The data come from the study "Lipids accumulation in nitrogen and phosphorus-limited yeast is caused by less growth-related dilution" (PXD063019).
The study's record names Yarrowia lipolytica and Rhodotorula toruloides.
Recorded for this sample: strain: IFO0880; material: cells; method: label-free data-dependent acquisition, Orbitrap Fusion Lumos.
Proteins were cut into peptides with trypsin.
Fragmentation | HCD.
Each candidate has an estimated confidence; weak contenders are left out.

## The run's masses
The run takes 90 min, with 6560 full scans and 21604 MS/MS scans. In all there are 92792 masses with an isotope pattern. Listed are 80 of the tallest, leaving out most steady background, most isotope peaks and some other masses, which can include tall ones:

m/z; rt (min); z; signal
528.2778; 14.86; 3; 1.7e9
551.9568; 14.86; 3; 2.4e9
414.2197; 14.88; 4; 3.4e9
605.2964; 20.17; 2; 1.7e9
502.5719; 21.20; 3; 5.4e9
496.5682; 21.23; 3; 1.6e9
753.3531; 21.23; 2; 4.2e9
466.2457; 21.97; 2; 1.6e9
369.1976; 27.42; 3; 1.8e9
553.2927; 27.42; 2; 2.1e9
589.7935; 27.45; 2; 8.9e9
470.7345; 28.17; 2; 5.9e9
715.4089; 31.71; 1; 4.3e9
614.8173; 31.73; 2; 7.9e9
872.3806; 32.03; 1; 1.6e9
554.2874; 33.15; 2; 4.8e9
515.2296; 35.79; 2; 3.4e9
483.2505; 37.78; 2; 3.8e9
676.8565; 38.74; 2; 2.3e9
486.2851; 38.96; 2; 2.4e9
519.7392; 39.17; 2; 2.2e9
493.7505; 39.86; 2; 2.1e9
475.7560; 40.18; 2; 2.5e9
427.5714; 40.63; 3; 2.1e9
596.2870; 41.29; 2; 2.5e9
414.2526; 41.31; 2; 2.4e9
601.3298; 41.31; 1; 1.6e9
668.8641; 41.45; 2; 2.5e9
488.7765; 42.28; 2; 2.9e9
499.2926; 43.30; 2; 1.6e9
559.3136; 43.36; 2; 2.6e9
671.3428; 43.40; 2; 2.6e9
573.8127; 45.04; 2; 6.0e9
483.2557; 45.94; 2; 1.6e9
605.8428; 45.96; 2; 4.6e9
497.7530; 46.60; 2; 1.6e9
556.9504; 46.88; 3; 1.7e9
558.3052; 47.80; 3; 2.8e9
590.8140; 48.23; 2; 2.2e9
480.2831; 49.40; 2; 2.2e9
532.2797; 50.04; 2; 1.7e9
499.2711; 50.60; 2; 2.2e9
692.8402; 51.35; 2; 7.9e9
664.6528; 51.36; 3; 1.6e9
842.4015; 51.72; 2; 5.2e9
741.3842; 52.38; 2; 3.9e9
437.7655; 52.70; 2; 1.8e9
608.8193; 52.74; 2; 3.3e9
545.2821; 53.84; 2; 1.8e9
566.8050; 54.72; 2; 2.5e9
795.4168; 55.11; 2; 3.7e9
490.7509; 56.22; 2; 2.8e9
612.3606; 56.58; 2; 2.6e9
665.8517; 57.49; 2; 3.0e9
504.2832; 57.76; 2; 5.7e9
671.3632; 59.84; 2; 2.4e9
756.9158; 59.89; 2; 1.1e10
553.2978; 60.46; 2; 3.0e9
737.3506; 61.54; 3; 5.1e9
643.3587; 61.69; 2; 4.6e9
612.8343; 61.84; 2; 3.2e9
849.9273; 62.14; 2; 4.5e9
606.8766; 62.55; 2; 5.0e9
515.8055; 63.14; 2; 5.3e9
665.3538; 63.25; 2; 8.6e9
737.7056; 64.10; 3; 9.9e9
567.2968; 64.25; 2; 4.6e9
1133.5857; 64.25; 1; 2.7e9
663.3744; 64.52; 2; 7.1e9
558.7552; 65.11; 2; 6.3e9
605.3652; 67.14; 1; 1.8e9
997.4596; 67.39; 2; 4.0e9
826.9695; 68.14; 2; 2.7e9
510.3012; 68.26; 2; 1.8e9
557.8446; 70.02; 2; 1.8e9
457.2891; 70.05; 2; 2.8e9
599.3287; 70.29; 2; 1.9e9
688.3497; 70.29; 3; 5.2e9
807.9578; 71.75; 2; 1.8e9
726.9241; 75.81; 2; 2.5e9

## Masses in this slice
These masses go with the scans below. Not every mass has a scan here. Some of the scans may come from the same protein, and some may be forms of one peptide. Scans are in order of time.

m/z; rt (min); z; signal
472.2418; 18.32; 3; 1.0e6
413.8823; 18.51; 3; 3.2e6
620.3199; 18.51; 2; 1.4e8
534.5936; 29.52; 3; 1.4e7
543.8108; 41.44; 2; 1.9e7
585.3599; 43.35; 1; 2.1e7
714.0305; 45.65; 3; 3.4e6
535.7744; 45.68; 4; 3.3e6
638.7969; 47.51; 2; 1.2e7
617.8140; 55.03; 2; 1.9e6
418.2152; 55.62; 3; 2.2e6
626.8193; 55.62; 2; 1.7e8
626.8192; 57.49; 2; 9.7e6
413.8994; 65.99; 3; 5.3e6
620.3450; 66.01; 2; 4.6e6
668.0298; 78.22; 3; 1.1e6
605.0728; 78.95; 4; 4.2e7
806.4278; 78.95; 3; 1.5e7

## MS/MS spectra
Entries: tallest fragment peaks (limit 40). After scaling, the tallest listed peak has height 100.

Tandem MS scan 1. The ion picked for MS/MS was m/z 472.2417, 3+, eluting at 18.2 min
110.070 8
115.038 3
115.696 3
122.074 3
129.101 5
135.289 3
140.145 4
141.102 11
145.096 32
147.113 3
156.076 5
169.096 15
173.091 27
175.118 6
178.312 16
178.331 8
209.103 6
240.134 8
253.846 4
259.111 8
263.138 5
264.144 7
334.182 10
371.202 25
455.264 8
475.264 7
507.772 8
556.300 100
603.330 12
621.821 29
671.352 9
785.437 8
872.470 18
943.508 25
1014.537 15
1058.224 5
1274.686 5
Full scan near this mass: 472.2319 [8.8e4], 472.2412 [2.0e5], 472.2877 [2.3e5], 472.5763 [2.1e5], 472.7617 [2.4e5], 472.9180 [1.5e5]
Fragment annotation: y1 +K 147.113, y4 +PPN 455.264, y7 +SSR 785.437, y8 +S 872.470, y9 +A 943.508, y10 +A 1014.537, y10 2+ 507.772, y11 2+ +P 556.300, y11 3+ 371.202, y12 2+ +M 621.821, b2 +TA 173.091, y1-H2O 129.101, a2 145.096, int. PA-CO 141.102, int. PA 169.096, int. PAA 240.134
Ranking:
- TAMPAASSSRPPNK	0.99

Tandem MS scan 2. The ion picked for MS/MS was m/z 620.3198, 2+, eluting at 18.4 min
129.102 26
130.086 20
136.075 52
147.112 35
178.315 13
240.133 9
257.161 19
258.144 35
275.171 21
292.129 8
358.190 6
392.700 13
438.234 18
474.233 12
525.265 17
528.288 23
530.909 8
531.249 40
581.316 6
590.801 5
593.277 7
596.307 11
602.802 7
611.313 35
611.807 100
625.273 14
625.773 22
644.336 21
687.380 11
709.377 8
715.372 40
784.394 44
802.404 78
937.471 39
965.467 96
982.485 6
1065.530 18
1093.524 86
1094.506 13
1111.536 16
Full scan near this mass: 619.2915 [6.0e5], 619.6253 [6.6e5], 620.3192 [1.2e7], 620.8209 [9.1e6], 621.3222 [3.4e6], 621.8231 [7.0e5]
Fragment annotation: y1 +K 147.112, y2 +Q 275.171, y3 +Y 438.234, y4 +S 525.265, y5 +A 596.307, b5 531.249, b6 +L 644.336, b7 +A 715.372, b7 2+ 358.190, b8 +S 802.404, b9 +Y 965.467, b10 +Q 1093.524, y1-H2O 129.102, y1-NH3 130.086, y2-H2O 257.161, y2-NH3 258.144, b8-H2O 784.394, b8-H2O 2+ 392.700, b9-H2O 2+ 474.233, a7 687.380, a9 937.471, a10 1065.530, p-H2O 2+ 611.313, p-NH3 2+ 611.807, int. YQ 292.129, imm Y 136.075
Ranking:
- RSTGELASYQK	0.99

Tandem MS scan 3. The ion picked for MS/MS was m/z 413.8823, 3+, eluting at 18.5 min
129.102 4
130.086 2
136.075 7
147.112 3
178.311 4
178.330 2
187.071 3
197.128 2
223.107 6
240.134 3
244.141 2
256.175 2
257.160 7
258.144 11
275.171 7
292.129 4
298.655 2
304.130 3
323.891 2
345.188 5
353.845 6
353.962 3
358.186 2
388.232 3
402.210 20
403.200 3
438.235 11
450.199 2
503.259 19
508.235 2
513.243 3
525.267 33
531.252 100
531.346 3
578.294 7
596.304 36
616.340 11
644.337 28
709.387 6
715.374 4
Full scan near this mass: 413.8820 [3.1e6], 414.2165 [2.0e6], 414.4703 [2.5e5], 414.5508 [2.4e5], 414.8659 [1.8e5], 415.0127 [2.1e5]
The same neutral mass as scan 2, in a different charge state and at about the same time. The peaks in common include that scan's b6, b7, b7 2+, y1, y2, y3, y4 and y5.
Fragment annotation: y1 +K 147.112, y2 +Q 275.171, y3 +Y 438.235, y4 +S 525.267, y5 +A 596.304, y5 2+ 298.655, y6 +L 709.387, b2 +RS 244.141, b3 +T 345.188, b4 +G 402.210, b5 +E 531.252, b6 +L 644.337, b7 +A 715.374, b7 2+ 358.186, y1-H2O 129.102, y1-NH3 130.086, y2-H2O 257.160, y2-NH3 258.144, y4-NH3 508.235, y5-H2O 578.294, b5-H2O 513.243, a5 503.259, a6 616.340, int. GE 187.071, int. YQ 292.129, int. ASYQ 450.199, imm Y 136.075
Ranking:
- RSTGELASYQK	0.99

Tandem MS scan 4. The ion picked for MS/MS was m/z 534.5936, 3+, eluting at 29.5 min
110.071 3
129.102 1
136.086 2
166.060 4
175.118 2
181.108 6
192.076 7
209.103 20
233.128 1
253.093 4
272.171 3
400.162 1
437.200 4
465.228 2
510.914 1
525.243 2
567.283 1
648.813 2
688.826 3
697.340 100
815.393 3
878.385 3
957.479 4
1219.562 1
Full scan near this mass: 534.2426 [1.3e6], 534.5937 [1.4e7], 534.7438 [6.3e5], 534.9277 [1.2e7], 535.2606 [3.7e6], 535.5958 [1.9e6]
Fragment annotation: y1 +R 175.118, y3 +MM 437.200, y8 878.385, y10 2+ +VR 567.283, y12 2+ +PY 697.340, y12 3+ 465.228, y13 3+ +H 510.914, b2 +AH 209.103, b12 2+ 648.813, y12-NH3 2+ 688.826, a2 181.108, imm H 110.071
Ranking:
- AHPYVRPTGADMMR	0.90

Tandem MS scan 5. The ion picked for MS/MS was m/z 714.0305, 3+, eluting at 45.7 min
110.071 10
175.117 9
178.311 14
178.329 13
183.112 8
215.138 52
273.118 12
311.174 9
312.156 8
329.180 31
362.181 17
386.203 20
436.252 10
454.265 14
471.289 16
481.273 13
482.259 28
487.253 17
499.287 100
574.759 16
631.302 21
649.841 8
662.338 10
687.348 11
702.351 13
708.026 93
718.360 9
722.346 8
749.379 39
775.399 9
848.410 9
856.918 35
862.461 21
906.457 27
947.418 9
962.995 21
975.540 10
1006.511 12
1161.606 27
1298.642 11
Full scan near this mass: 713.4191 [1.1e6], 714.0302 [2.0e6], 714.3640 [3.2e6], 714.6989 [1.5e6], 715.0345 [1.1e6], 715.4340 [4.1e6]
Fragment annotation: y1 +R 175.117, y6 662.338, y7 +S 749.379, y8 +I 862.461, y9 +L 975.540, y11 +GE 1161.606, y12 2+ +H 649.841, y13 2+ +H 718.360, y15 2+ +YN 856.918, y16 2+ +V 906.457, y17 2+ +L 962.995, y18 2+ +S 1006.511, b3 +QSL 329.180, b14 2+ 775.399, y4-NH3 487.253, y15-NH3 2+ 848.410, b3-H2O 311.174, b3-NH3 312.156, b6-H2O 687.348, b10-NH3 2+ 574.759, b11-NH3 2+ 631.302, p-H2O 3+ 708.026, int. TI 215.138, imm H 110.071
Ranking:
- QSLVYNHHGELISASDTIR	0.99

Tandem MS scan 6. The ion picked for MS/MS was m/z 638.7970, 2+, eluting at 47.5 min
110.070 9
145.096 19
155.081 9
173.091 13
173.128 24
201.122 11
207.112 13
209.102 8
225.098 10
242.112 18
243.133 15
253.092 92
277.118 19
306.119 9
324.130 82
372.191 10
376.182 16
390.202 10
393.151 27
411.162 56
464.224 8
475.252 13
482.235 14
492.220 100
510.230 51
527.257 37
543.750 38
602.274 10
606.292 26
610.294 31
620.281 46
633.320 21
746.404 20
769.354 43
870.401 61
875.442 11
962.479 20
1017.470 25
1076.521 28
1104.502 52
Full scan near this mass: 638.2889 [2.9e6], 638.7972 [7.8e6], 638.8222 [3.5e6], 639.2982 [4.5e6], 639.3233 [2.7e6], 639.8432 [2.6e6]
Fragment annotation: y3 +NDK 376.182, y4 +V 475.252, y5 +M 606.292, y6 +Y 769.354, y7 +T 870.401, y8 +F 1017.470, y9 +S 1104.502, b2 +AT 173.091, y9-H2O 2+ 543.750, b2-H2O 155.081, b3-H2O 242.112, a2 145.096
Ranking:
- ATSFTYMVNDK	0.99

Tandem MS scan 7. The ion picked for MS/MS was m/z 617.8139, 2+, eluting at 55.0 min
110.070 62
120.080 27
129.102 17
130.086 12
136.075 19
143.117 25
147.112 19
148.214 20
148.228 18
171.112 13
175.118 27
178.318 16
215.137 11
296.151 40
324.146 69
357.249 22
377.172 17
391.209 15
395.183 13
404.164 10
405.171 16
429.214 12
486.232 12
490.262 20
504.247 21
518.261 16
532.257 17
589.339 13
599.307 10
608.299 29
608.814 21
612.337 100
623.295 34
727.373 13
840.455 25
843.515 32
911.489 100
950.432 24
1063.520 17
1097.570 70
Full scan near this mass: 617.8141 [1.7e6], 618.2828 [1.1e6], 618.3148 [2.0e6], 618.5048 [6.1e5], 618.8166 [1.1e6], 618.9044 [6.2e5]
Fragment annotation: y1 +K 147.112, y6 612.337, y7 +D 727.373, y8 +L 840.455, y9 +A 911.489, y10 +W 1097.570, b2 +HW 324.146, b3 +A 395.183, b5 +LD 623.295, y1-H2O 129.102, y1-NH3 130.086, b3-H2O 377.172, b4-H2O 490.262, a2 296.151, p-H2O 2+ 608.814, imm H 110.070
Ranking:
- HWALDPIDGT(-h2o)K	0.50
- HWALDPID(-h2o)GTK	0.35
The peaks do not settle the modification site.

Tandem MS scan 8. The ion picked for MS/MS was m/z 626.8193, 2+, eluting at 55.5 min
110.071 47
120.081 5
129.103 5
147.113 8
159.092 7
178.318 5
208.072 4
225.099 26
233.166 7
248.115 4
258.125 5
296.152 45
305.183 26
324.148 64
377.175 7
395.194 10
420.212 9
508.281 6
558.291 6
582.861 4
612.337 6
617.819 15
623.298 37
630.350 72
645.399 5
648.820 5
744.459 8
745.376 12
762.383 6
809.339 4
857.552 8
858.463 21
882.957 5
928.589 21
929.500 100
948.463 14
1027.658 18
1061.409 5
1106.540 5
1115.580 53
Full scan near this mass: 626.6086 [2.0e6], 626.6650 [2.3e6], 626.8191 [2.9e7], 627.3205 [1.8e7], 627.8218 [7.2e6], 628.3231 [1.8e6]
Fragment annotation: y1 +K 147.113, y3 +GT 305.183, y4 +D 420.212, y6 +PI 630.350, y7 +D 745.376, y8 +L 858.463, y9 +A 929.500, y10 +W 1115.580, y10 2+ 558.291, b2 +HW 324.148, b5 +ALD 623.298, b8 +PID 948.463, b10 +GT 1106.540, y1-H2O 129.103, y6-H2O 612.337, b3-H2O 377.175, a2 296.152, p-H2O 2+ 617.819, int. WA 258.125, imm H 110.071, imm W 159.092
Ranking:
- HWALDPIDGTK	0.99

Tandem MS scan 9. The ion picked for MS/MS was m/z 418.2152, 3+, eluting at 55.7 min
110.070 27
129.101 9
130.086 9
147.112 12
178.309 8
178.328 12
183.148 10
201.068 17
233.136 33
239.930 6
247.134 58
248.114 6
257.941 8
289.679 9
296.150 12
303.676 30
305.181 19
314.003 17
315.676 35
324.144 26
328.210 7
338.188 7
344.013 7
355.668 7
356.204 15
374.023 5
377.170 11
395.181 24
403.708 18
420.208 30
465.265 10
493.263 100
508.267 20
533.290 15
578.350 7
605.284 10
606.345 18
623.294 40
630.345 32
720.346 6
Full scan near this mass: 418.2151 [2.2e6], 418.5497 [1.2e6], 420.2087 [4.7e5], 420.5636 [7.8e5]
The same neutral mass as scan 8, at another charge and at about the same time. The peaks in common include that scan's b2, b5, y1, y3, y4 and y6.
Fragment annotation: y1 +K 147.112, y3 +GT 305.181, y4 +D 420.208, y5 +I 533.290, y6 +P 630.345, y6 2+ 315.676, b2 +HW 324.144, b3 +A 395.181, b4 +L 508.267, b5 +D 623.294, b6 +P 720.346, y1-H2O 129.101, y1-NH3 130.086, b3-H2O 377.170, b5-H2O 605.284, a2 296.150, imm H 110.070
Ranking:
- HWALDPIDGTK	0.99

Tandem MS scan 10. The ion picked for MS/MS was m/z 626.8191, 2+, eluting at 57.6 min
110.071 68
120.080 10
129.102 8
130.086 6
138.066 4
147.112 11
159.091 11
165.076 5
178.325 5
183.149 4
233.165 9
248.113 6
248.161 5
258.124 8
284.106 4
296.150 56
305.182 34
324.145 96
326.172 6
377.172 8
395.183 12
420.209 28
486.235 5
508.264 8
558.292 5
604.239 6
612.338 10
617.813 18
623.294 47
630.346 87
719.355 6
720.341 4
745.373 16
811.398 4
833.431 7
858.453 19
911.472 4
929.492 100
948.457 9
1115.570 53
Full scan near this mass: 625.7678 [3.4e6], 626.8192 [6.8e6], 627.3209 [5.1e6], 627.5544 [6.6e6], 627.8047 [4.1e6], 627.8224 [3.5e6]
The same neutral mass as scan 9, at another charge, but 2 min later. The peaks in common include that scan's b3, b4, b5, b6, y1, y3, y4 and y6.
Fragment annotation: y1 +K 147.112, y2 +T 248.161, y3 +G 305.182, y4 +D 420.209, y6 +PI 630.346, y7 +D 745.373, y8 +L 858.453, y9 +A 929.492, y10 +W 1115.570, y10 2+ 558.292, b2 +HW 324.145, b3 +A 395.183, b4 +L 508.264, b5 +D 623.294, b6 +P 720.341, b7 +I 833.431, b8 +D 948.457, y1-H2O 129.102, y1-NH3 130.086, y6-H2O 612.338, b3-H2O 377.172, a2 296.150, p-H2O 2+ 617.813, int. WA 258.124, int. LDP 326.172, int. WALD 486.235, imm H 110.071, imm W 159.091
Ranking:
- HWALDPIDGTK	0.99

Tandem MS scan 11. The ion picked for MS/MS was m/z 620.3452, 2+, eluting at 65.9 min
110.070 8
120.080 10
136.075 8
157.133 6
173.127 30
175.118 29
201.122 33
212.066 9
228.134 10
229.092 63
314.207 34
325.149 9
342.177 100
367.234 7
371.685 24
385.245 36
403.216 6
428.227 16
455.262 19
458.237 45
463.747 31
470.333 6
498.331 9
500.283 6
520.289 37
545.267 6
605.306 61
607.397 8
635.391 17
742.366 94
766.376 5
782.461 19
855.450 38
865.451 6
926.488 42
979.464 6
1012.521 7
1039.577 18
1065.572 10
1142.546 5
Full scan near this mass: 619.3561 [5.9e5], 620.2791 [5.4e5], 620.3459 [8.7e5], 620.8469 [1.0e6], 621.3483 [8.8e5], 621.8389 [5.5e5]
Fragment annotation: y1 +R 175.118, y4 +PAD 458.237, y5 +F 605.306, y6 +H 742.366, y6 2+ 371.685, y7 +L 855.450, y7 2+ 428.227, y8 +A 926.488, y8 2+ 463.747, y9 +L 1039.577, y9 2+ 520.289, b2 +SL 201.122, b3 +L 314.207, b4 +A 385.245, b5 +L 498.331, b6 +H 635.391, b7 +F 782.461, b10 +PAD 1065.572, b4-H2O 367.234, a2 173.127, a5 470.333, a6 607.397, imm H 110.070, imm F 120.080
Ranking:
- SLLALHFPADR	0.99

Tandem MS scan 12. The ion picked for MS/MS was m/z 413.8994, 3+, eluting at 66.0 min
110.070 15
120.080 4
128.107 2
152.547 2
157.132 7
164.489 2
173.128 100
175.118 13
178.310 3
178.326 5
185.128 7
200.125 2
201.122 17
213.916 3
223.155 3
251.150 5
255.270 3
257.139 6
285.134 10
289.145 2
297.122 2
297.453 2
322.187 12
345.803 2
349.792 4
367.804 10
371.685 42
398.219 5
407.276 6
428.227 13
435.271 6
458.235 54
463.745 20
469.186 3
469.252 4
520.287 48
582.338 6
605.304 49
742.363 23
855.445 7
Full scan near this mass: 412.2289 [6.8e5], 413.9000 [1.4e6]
The same neutral mass as scan 11, at another charge and at about the same time. The peaks in common include scan 11's y4, y5, y6, y6 2+, y7, y7 2+, y8 2+ and y9 2+.
Fragment annotation: y1 +R 175.118, y4 +PAD 458.235, y5 +F 605.304, y6 +H 742.363, y6 2+ 371.685, y7 +L 855.445, y7 2+ 428.227, y8 2+ +A 463.745, y9 2+ +L 520.287, b2 +SL 201.122, a2 173.128, int. LA-CO 157.132, int. LA 185.128, int. LH-CO 223.155, int. LH 251.150, int. HF-CO 257.139, int. HF 285.134, int. ALH 322.187, int. LHF 398.219, int. LALH 435.271, int. ALHF 469.252, imm H 110.070, imm F 120.080
Ranking:
- SLLALHFPADR	0.99

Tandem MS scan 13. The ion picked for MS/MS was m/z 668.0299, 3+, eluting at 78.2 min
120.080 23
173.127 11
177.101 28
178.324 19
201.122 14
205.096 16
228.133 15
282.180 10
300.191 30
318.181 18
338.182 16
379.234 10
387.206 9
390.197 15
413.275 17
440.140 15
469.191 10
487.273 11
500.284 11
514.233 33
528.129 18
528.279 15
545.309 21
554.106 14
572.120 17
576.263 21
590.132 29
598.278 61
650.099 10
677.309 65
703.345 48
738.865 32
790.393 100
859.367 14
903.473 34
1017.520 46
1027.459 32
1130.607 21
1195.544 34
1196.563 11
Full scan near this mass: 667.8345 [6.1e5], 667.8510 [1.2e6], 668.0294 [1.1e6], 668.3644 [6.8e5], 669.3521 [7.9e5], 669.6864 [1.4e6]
Fragment annotation: y2 +YR 338.182, y7 859.367, y9 +PA 1027.459, y9 2+ 514.233, y11 +PA 1195.544, y11 2+ 598.278, y13 2+ +PL 703.345, y14 2+ +A 738.865, b2 +SL 201.122, b3 +V 300.191, b4 +L 413.275, b3-H2O 282.180, a2 173.127, int. APLP 379.234
Ranking:
- SLVLLAPLPAPAPDGHDYR	0.99

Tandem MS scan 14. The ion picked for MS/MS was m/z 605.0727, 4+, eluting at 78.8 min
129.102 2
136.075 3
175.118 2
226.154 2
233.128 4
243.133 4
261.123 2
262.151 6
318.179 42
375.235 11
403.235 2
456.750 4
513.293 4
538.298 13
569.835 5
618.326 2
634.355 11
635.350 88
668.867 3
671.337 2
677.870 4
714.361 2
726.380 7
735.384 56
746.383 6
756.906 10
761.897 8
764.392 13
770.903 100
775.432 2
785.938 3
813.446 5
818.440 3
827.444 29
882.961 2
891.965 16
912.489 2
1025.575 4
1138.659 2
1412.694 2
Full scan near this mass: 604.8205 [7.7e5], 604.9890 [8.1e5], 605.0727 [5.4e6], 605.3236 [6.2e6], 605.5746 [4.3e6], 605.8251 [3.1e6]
Fragment annotation: y1 +R 175.118, y2 +S 262.151, y3 +L 375.235, y4 +Y 538.298, y5 +P 635.350, y5 2+ 318.179, y6 +E 764.392, b2 +KP 226.154, b7 775.432, b8 +H 912.489, b8 2+ 456.750, b9 +I 1025.575, b9 2+ 513.293, b10 +L 1138.659, b10 2+ 569.835, b11 2+ +E 634.355, b12 2+ +S 677.870, b13 2+ +D 735.384, b14 2+ +A 770.903, b15 2+ +L 827.444, b16 2+ +E 891.965, y5-NH3 618.326, y6-H2O 746.383, b12-H2O 2+ 668.867, b13-H2O 2+ 726.380, b14-H2O 2+ 761.897, b15-H2O 2+ 818.440, b16-H2O 2+ 882.961, int. PY-CO 233.128, int. LE 243.133, int. PY 261.123, imm Y 136.075
Ranking:
- KPSLTTFHILESDALEPYLSR	0.99

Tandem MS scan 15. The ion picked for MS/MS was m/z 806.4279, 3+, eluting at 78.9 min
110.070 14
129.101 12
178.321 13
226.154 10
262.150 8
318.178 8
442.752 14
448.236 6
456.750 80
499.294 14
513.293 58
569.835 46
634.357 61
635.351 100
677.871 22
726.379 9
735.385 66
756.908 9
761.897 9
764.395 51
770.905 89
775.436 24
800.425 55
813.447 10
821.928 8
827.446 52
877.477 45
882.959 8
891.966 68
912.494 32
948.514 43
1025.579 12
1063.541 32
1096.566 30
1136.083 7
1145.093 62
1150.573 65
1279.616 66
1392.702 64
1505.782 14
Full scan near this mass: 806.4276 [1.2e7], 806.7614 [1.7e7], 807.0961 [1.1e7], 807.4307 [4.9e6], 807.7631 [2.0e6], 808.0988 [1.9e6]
The same neutral mass as scan 14, in a different charge state and at about the same time. Recurring here: that scan's b13 2+, b14 2+, b15 2+, b16 2+, y2, y5, y5 2+ and y6.
Fragment annotation: y2 +SR 262.150, y5 +PYL 635.351, y5 2+ 318.178, y6 +E 764.395, y7 +L 877.477, y8 +A 948.514, y9 +D 1063.541, y10 +S 1150.573, y11 +E 1279.616, y12 +L 1392.702, y13 +I 1505.782, y14 2+ +H 821.928, y19 2+ 1096.566, y20 2+ +P 1145.093, b2 +KP 226.154, b7 775.436, b8 +H 912.494, b8 2+ 456.750, b9 +I 1025.579, b9 2+ 513.293, b10 2+ +L 569.835, b11 2+ +E 634.357, b12 2+ +S 677.871, b13 2+ +D 735.385, b14 2+ +A 770.905, b15 2+ +L 827.446, b16 2+ +E 891.966, y20-H2O 2+ 1136.083, b8-NH3 2+ 448.236, b13-H2O 2+ 726.379, b14-H2O 2+ 761.897, b16-H2O 2+ 882.959, p-H2O 3+ 800.425, imm H 110.070
Ranking:
- KPSLTTFHILESDALEPYLSR	0.99

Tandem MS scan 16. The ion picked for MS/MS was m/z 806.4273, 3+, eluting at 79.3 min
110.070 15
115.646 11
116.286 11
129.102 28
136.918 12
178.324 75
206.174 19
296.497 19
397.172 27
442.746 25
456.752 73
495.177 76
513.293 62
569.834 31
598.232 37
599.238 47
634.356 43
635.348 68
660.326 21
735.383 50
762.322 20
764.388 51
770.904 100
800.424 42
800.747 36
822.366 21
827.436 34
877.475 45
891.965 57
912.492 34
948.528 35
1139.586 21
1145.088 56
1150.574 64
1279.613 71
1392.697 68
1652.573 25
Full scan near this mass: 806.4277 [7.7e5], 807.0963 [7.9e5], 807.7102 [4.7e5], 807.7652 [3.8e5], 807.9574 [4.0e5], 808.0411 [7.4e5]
Same neutral mass as scan 14, at another charge. Shared peaks include scan 14's b10 2+, b11 2+, b13 2+, b14 2+, b15 2+, b16 2+, y5 and y6.
Fragment annotation: y5 635.348, y6 +E 764.388, y7 +L 877.475, y10 +SDA 1150.574, y11 +E 1279.613, y12 +L 1392.697, y20 2+ 1145.088, b8 912.492, b8 2+ 456.752, b9 2+ +I 513.293, b10 2+ +L 569.834, b11 2+ +E 634.356, b13 2+ +SD 735.383, b14 2+ +A 770.904, b15 2+ +L 827.436, b16 2+ +E 891.965, p-H2O 3+ 800.424, p-NH3 3+ 800.747, imm H 110.070
Ranking:
- KPSLTTFHILESDALEPYLSR	0.90

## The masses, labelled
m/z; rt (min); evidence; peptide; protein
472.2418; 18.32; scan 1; TAMPAASSSRPPNK; BY PROTMAP: gi|472584258|gb|EMS21864.1| NUDIX hydrolase domain containing protein [Rhodosporidium toruloides NP11] gi|647394416|emb|CDR35645.1| RHTO0S01e03972g1_1 [Rhodosporidium toruloides] (A0A0K3CIJ6)
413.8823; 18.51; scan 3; RSTGELASYQK; BY PROTMAP: gi|472586140|gb|EMS23668.1| 20S proteasome subunit alpha 6 [Rhodosporidium toruloides NP11] gi|647397774|emb|CDR41021.1| RHTO0S05e10924g1_1 [Rhodosporidium toruloides] (A0A0K3CNP1)
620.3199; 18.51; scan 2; RSTGELASYQK; BY PROTMAP: gi|472586140|gb|EMS23668.1| 20S proteasome subunit alpha 6 [Rhodosporidium toruloides NP11] gi|647397774|emb|CDR41021.1| RHTO0S05e10924g1_1 [Rhodosporidium toruloides] (A0A0K3CNP1)
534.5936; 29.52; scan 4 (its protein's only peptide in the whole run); AHPYVRPTGADMMR; Uncharacterized protein (A0A2T0A4G3) (rests on one peptide)
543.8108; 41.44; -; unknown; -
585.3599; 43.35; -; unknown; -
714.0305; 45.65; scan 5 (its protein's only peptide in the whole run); QSLVYNHHGELISASDTIR; Vacuolar protein sorting-associated protein 51 homolog (A0A2T0AGC1) (rests on one peptide)
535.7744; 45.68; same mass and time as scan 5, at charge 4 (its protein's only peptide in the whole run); QSLVYNHHGELISASDTIR; Vacuolar protein sorting-associated protein 51 homolog (A0A2T0AGC1) (rests on one peptide)
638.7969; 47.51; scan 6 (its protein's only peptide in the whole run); ATSFTYMVNDK; Glycerophosphocholine acyltransferase 1 (A0A2T0A0M8) (rests on one peptide)
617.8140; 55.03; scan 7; HWALDPIDGT(-h2o)K (site uncertain); 3'(2'),5'-bisphosphate nucleotidase (A0A0K3CNG3)
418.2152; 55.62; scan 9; HWALDPIDGTK; 3'(2'),5'-bisphosphate nucleotidase (A0A0K3CNG3)
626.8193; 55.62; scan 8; HWALDPIDGTK; 3'(2'),5'-bisphosphate nucleotidase (A0A0K3CNG3)
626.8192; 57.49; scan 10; HWALDPIDGTK; 3'(2'),5'-bisphosphate nucleotidase (A0A0K3CNG3)
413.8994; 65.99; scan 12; SLLALHFPADR; 3'(2'),5'-bisphosphate nucleotidase (A0A0K3CNG3)
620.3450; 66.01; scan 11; SLLALHFPADR; 3'(2'),5'-bisphosphate nucleotidase (A0A0K3CNG3)
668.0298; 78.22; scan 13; SLVLLAPLPAPAPDGHDYR; BY PROTMAP: gi|472584258|gb|EMS21864.1| NUDIX hydrolase domain containing protein [Rhodosporidium toruloides NP11] gi|647394416|emb|CDR35645.1| RHTO0S01e03972g1_1 [Rhodosporidium toruloides] (A0A0K3CIJ6)
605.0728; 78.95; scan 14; KPSLTTFHILESDALEPYLSR; BY PROTMAP: gi|472586140|gb|EMS23668.1| 20S proteasome subunit alpha 6 [Rhodosporidium toruloides NP11] gi|647397774|emb|CDR41021.1| RHTO0S05e10924g1_1 [Rhodosporidium toruloides] (A0A0K3CNP1)
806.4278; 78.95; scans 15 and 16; KPSLTTFHILESDALEPYLSR; BY PROTMAP: gi|472586140|gb|EMS23668.1| 20S proteasome subunit alpha 6 [Rhodosporidium toruloides NP11] gi|647397774|emb|CDR41021.1| RHTO0S05e10924g1_1 [Rhodosporidium toruloides] (A0A0K3CNP1)

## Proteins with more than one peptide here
- Scans 1 and 13: 2 peptides of BY PROTMAP: gi|472584258|gb|EMS21864.1| NUDIX hydrolase domain containing protein [Rhodosporidium toruloides NP11] gi|647394416|emb|CDR35645.1| RHTO0S01e03972g1_1 [Rhodosporidium toruloides] (FGENESH: predicted gene_10.182, A0A0K3CIJ6). These scans cover residues 25-38 and 45-63 of its 431 residues.
- Scans 2, 3, 14, 15 and 16: 2 peptides of BY PROTMAP: gi|472586140|gb|EMS23668.1| 20S proteasome subunit alpha 6 [Rhodosporidium toruloides NP11] gi|647397774|emb|CDR41021.1| RHTO0S05e10924g1_1 [Rhodosporidium toruloides] (FGENESH: predicted gene_12.313, A0A0K3CNP1). These scans cover residues 51-61 and 256-276 of its 312 residues.
- Scans 7, 8, 9, 10, 11 and 12: 2 peptides of 3'(2'),5'-bisphosphate nucleotidase (FGENESH: predicted gene_13.209, A0A0K3CNG3). These scans cover residues 58-68 and 142-152 of its 354 residues.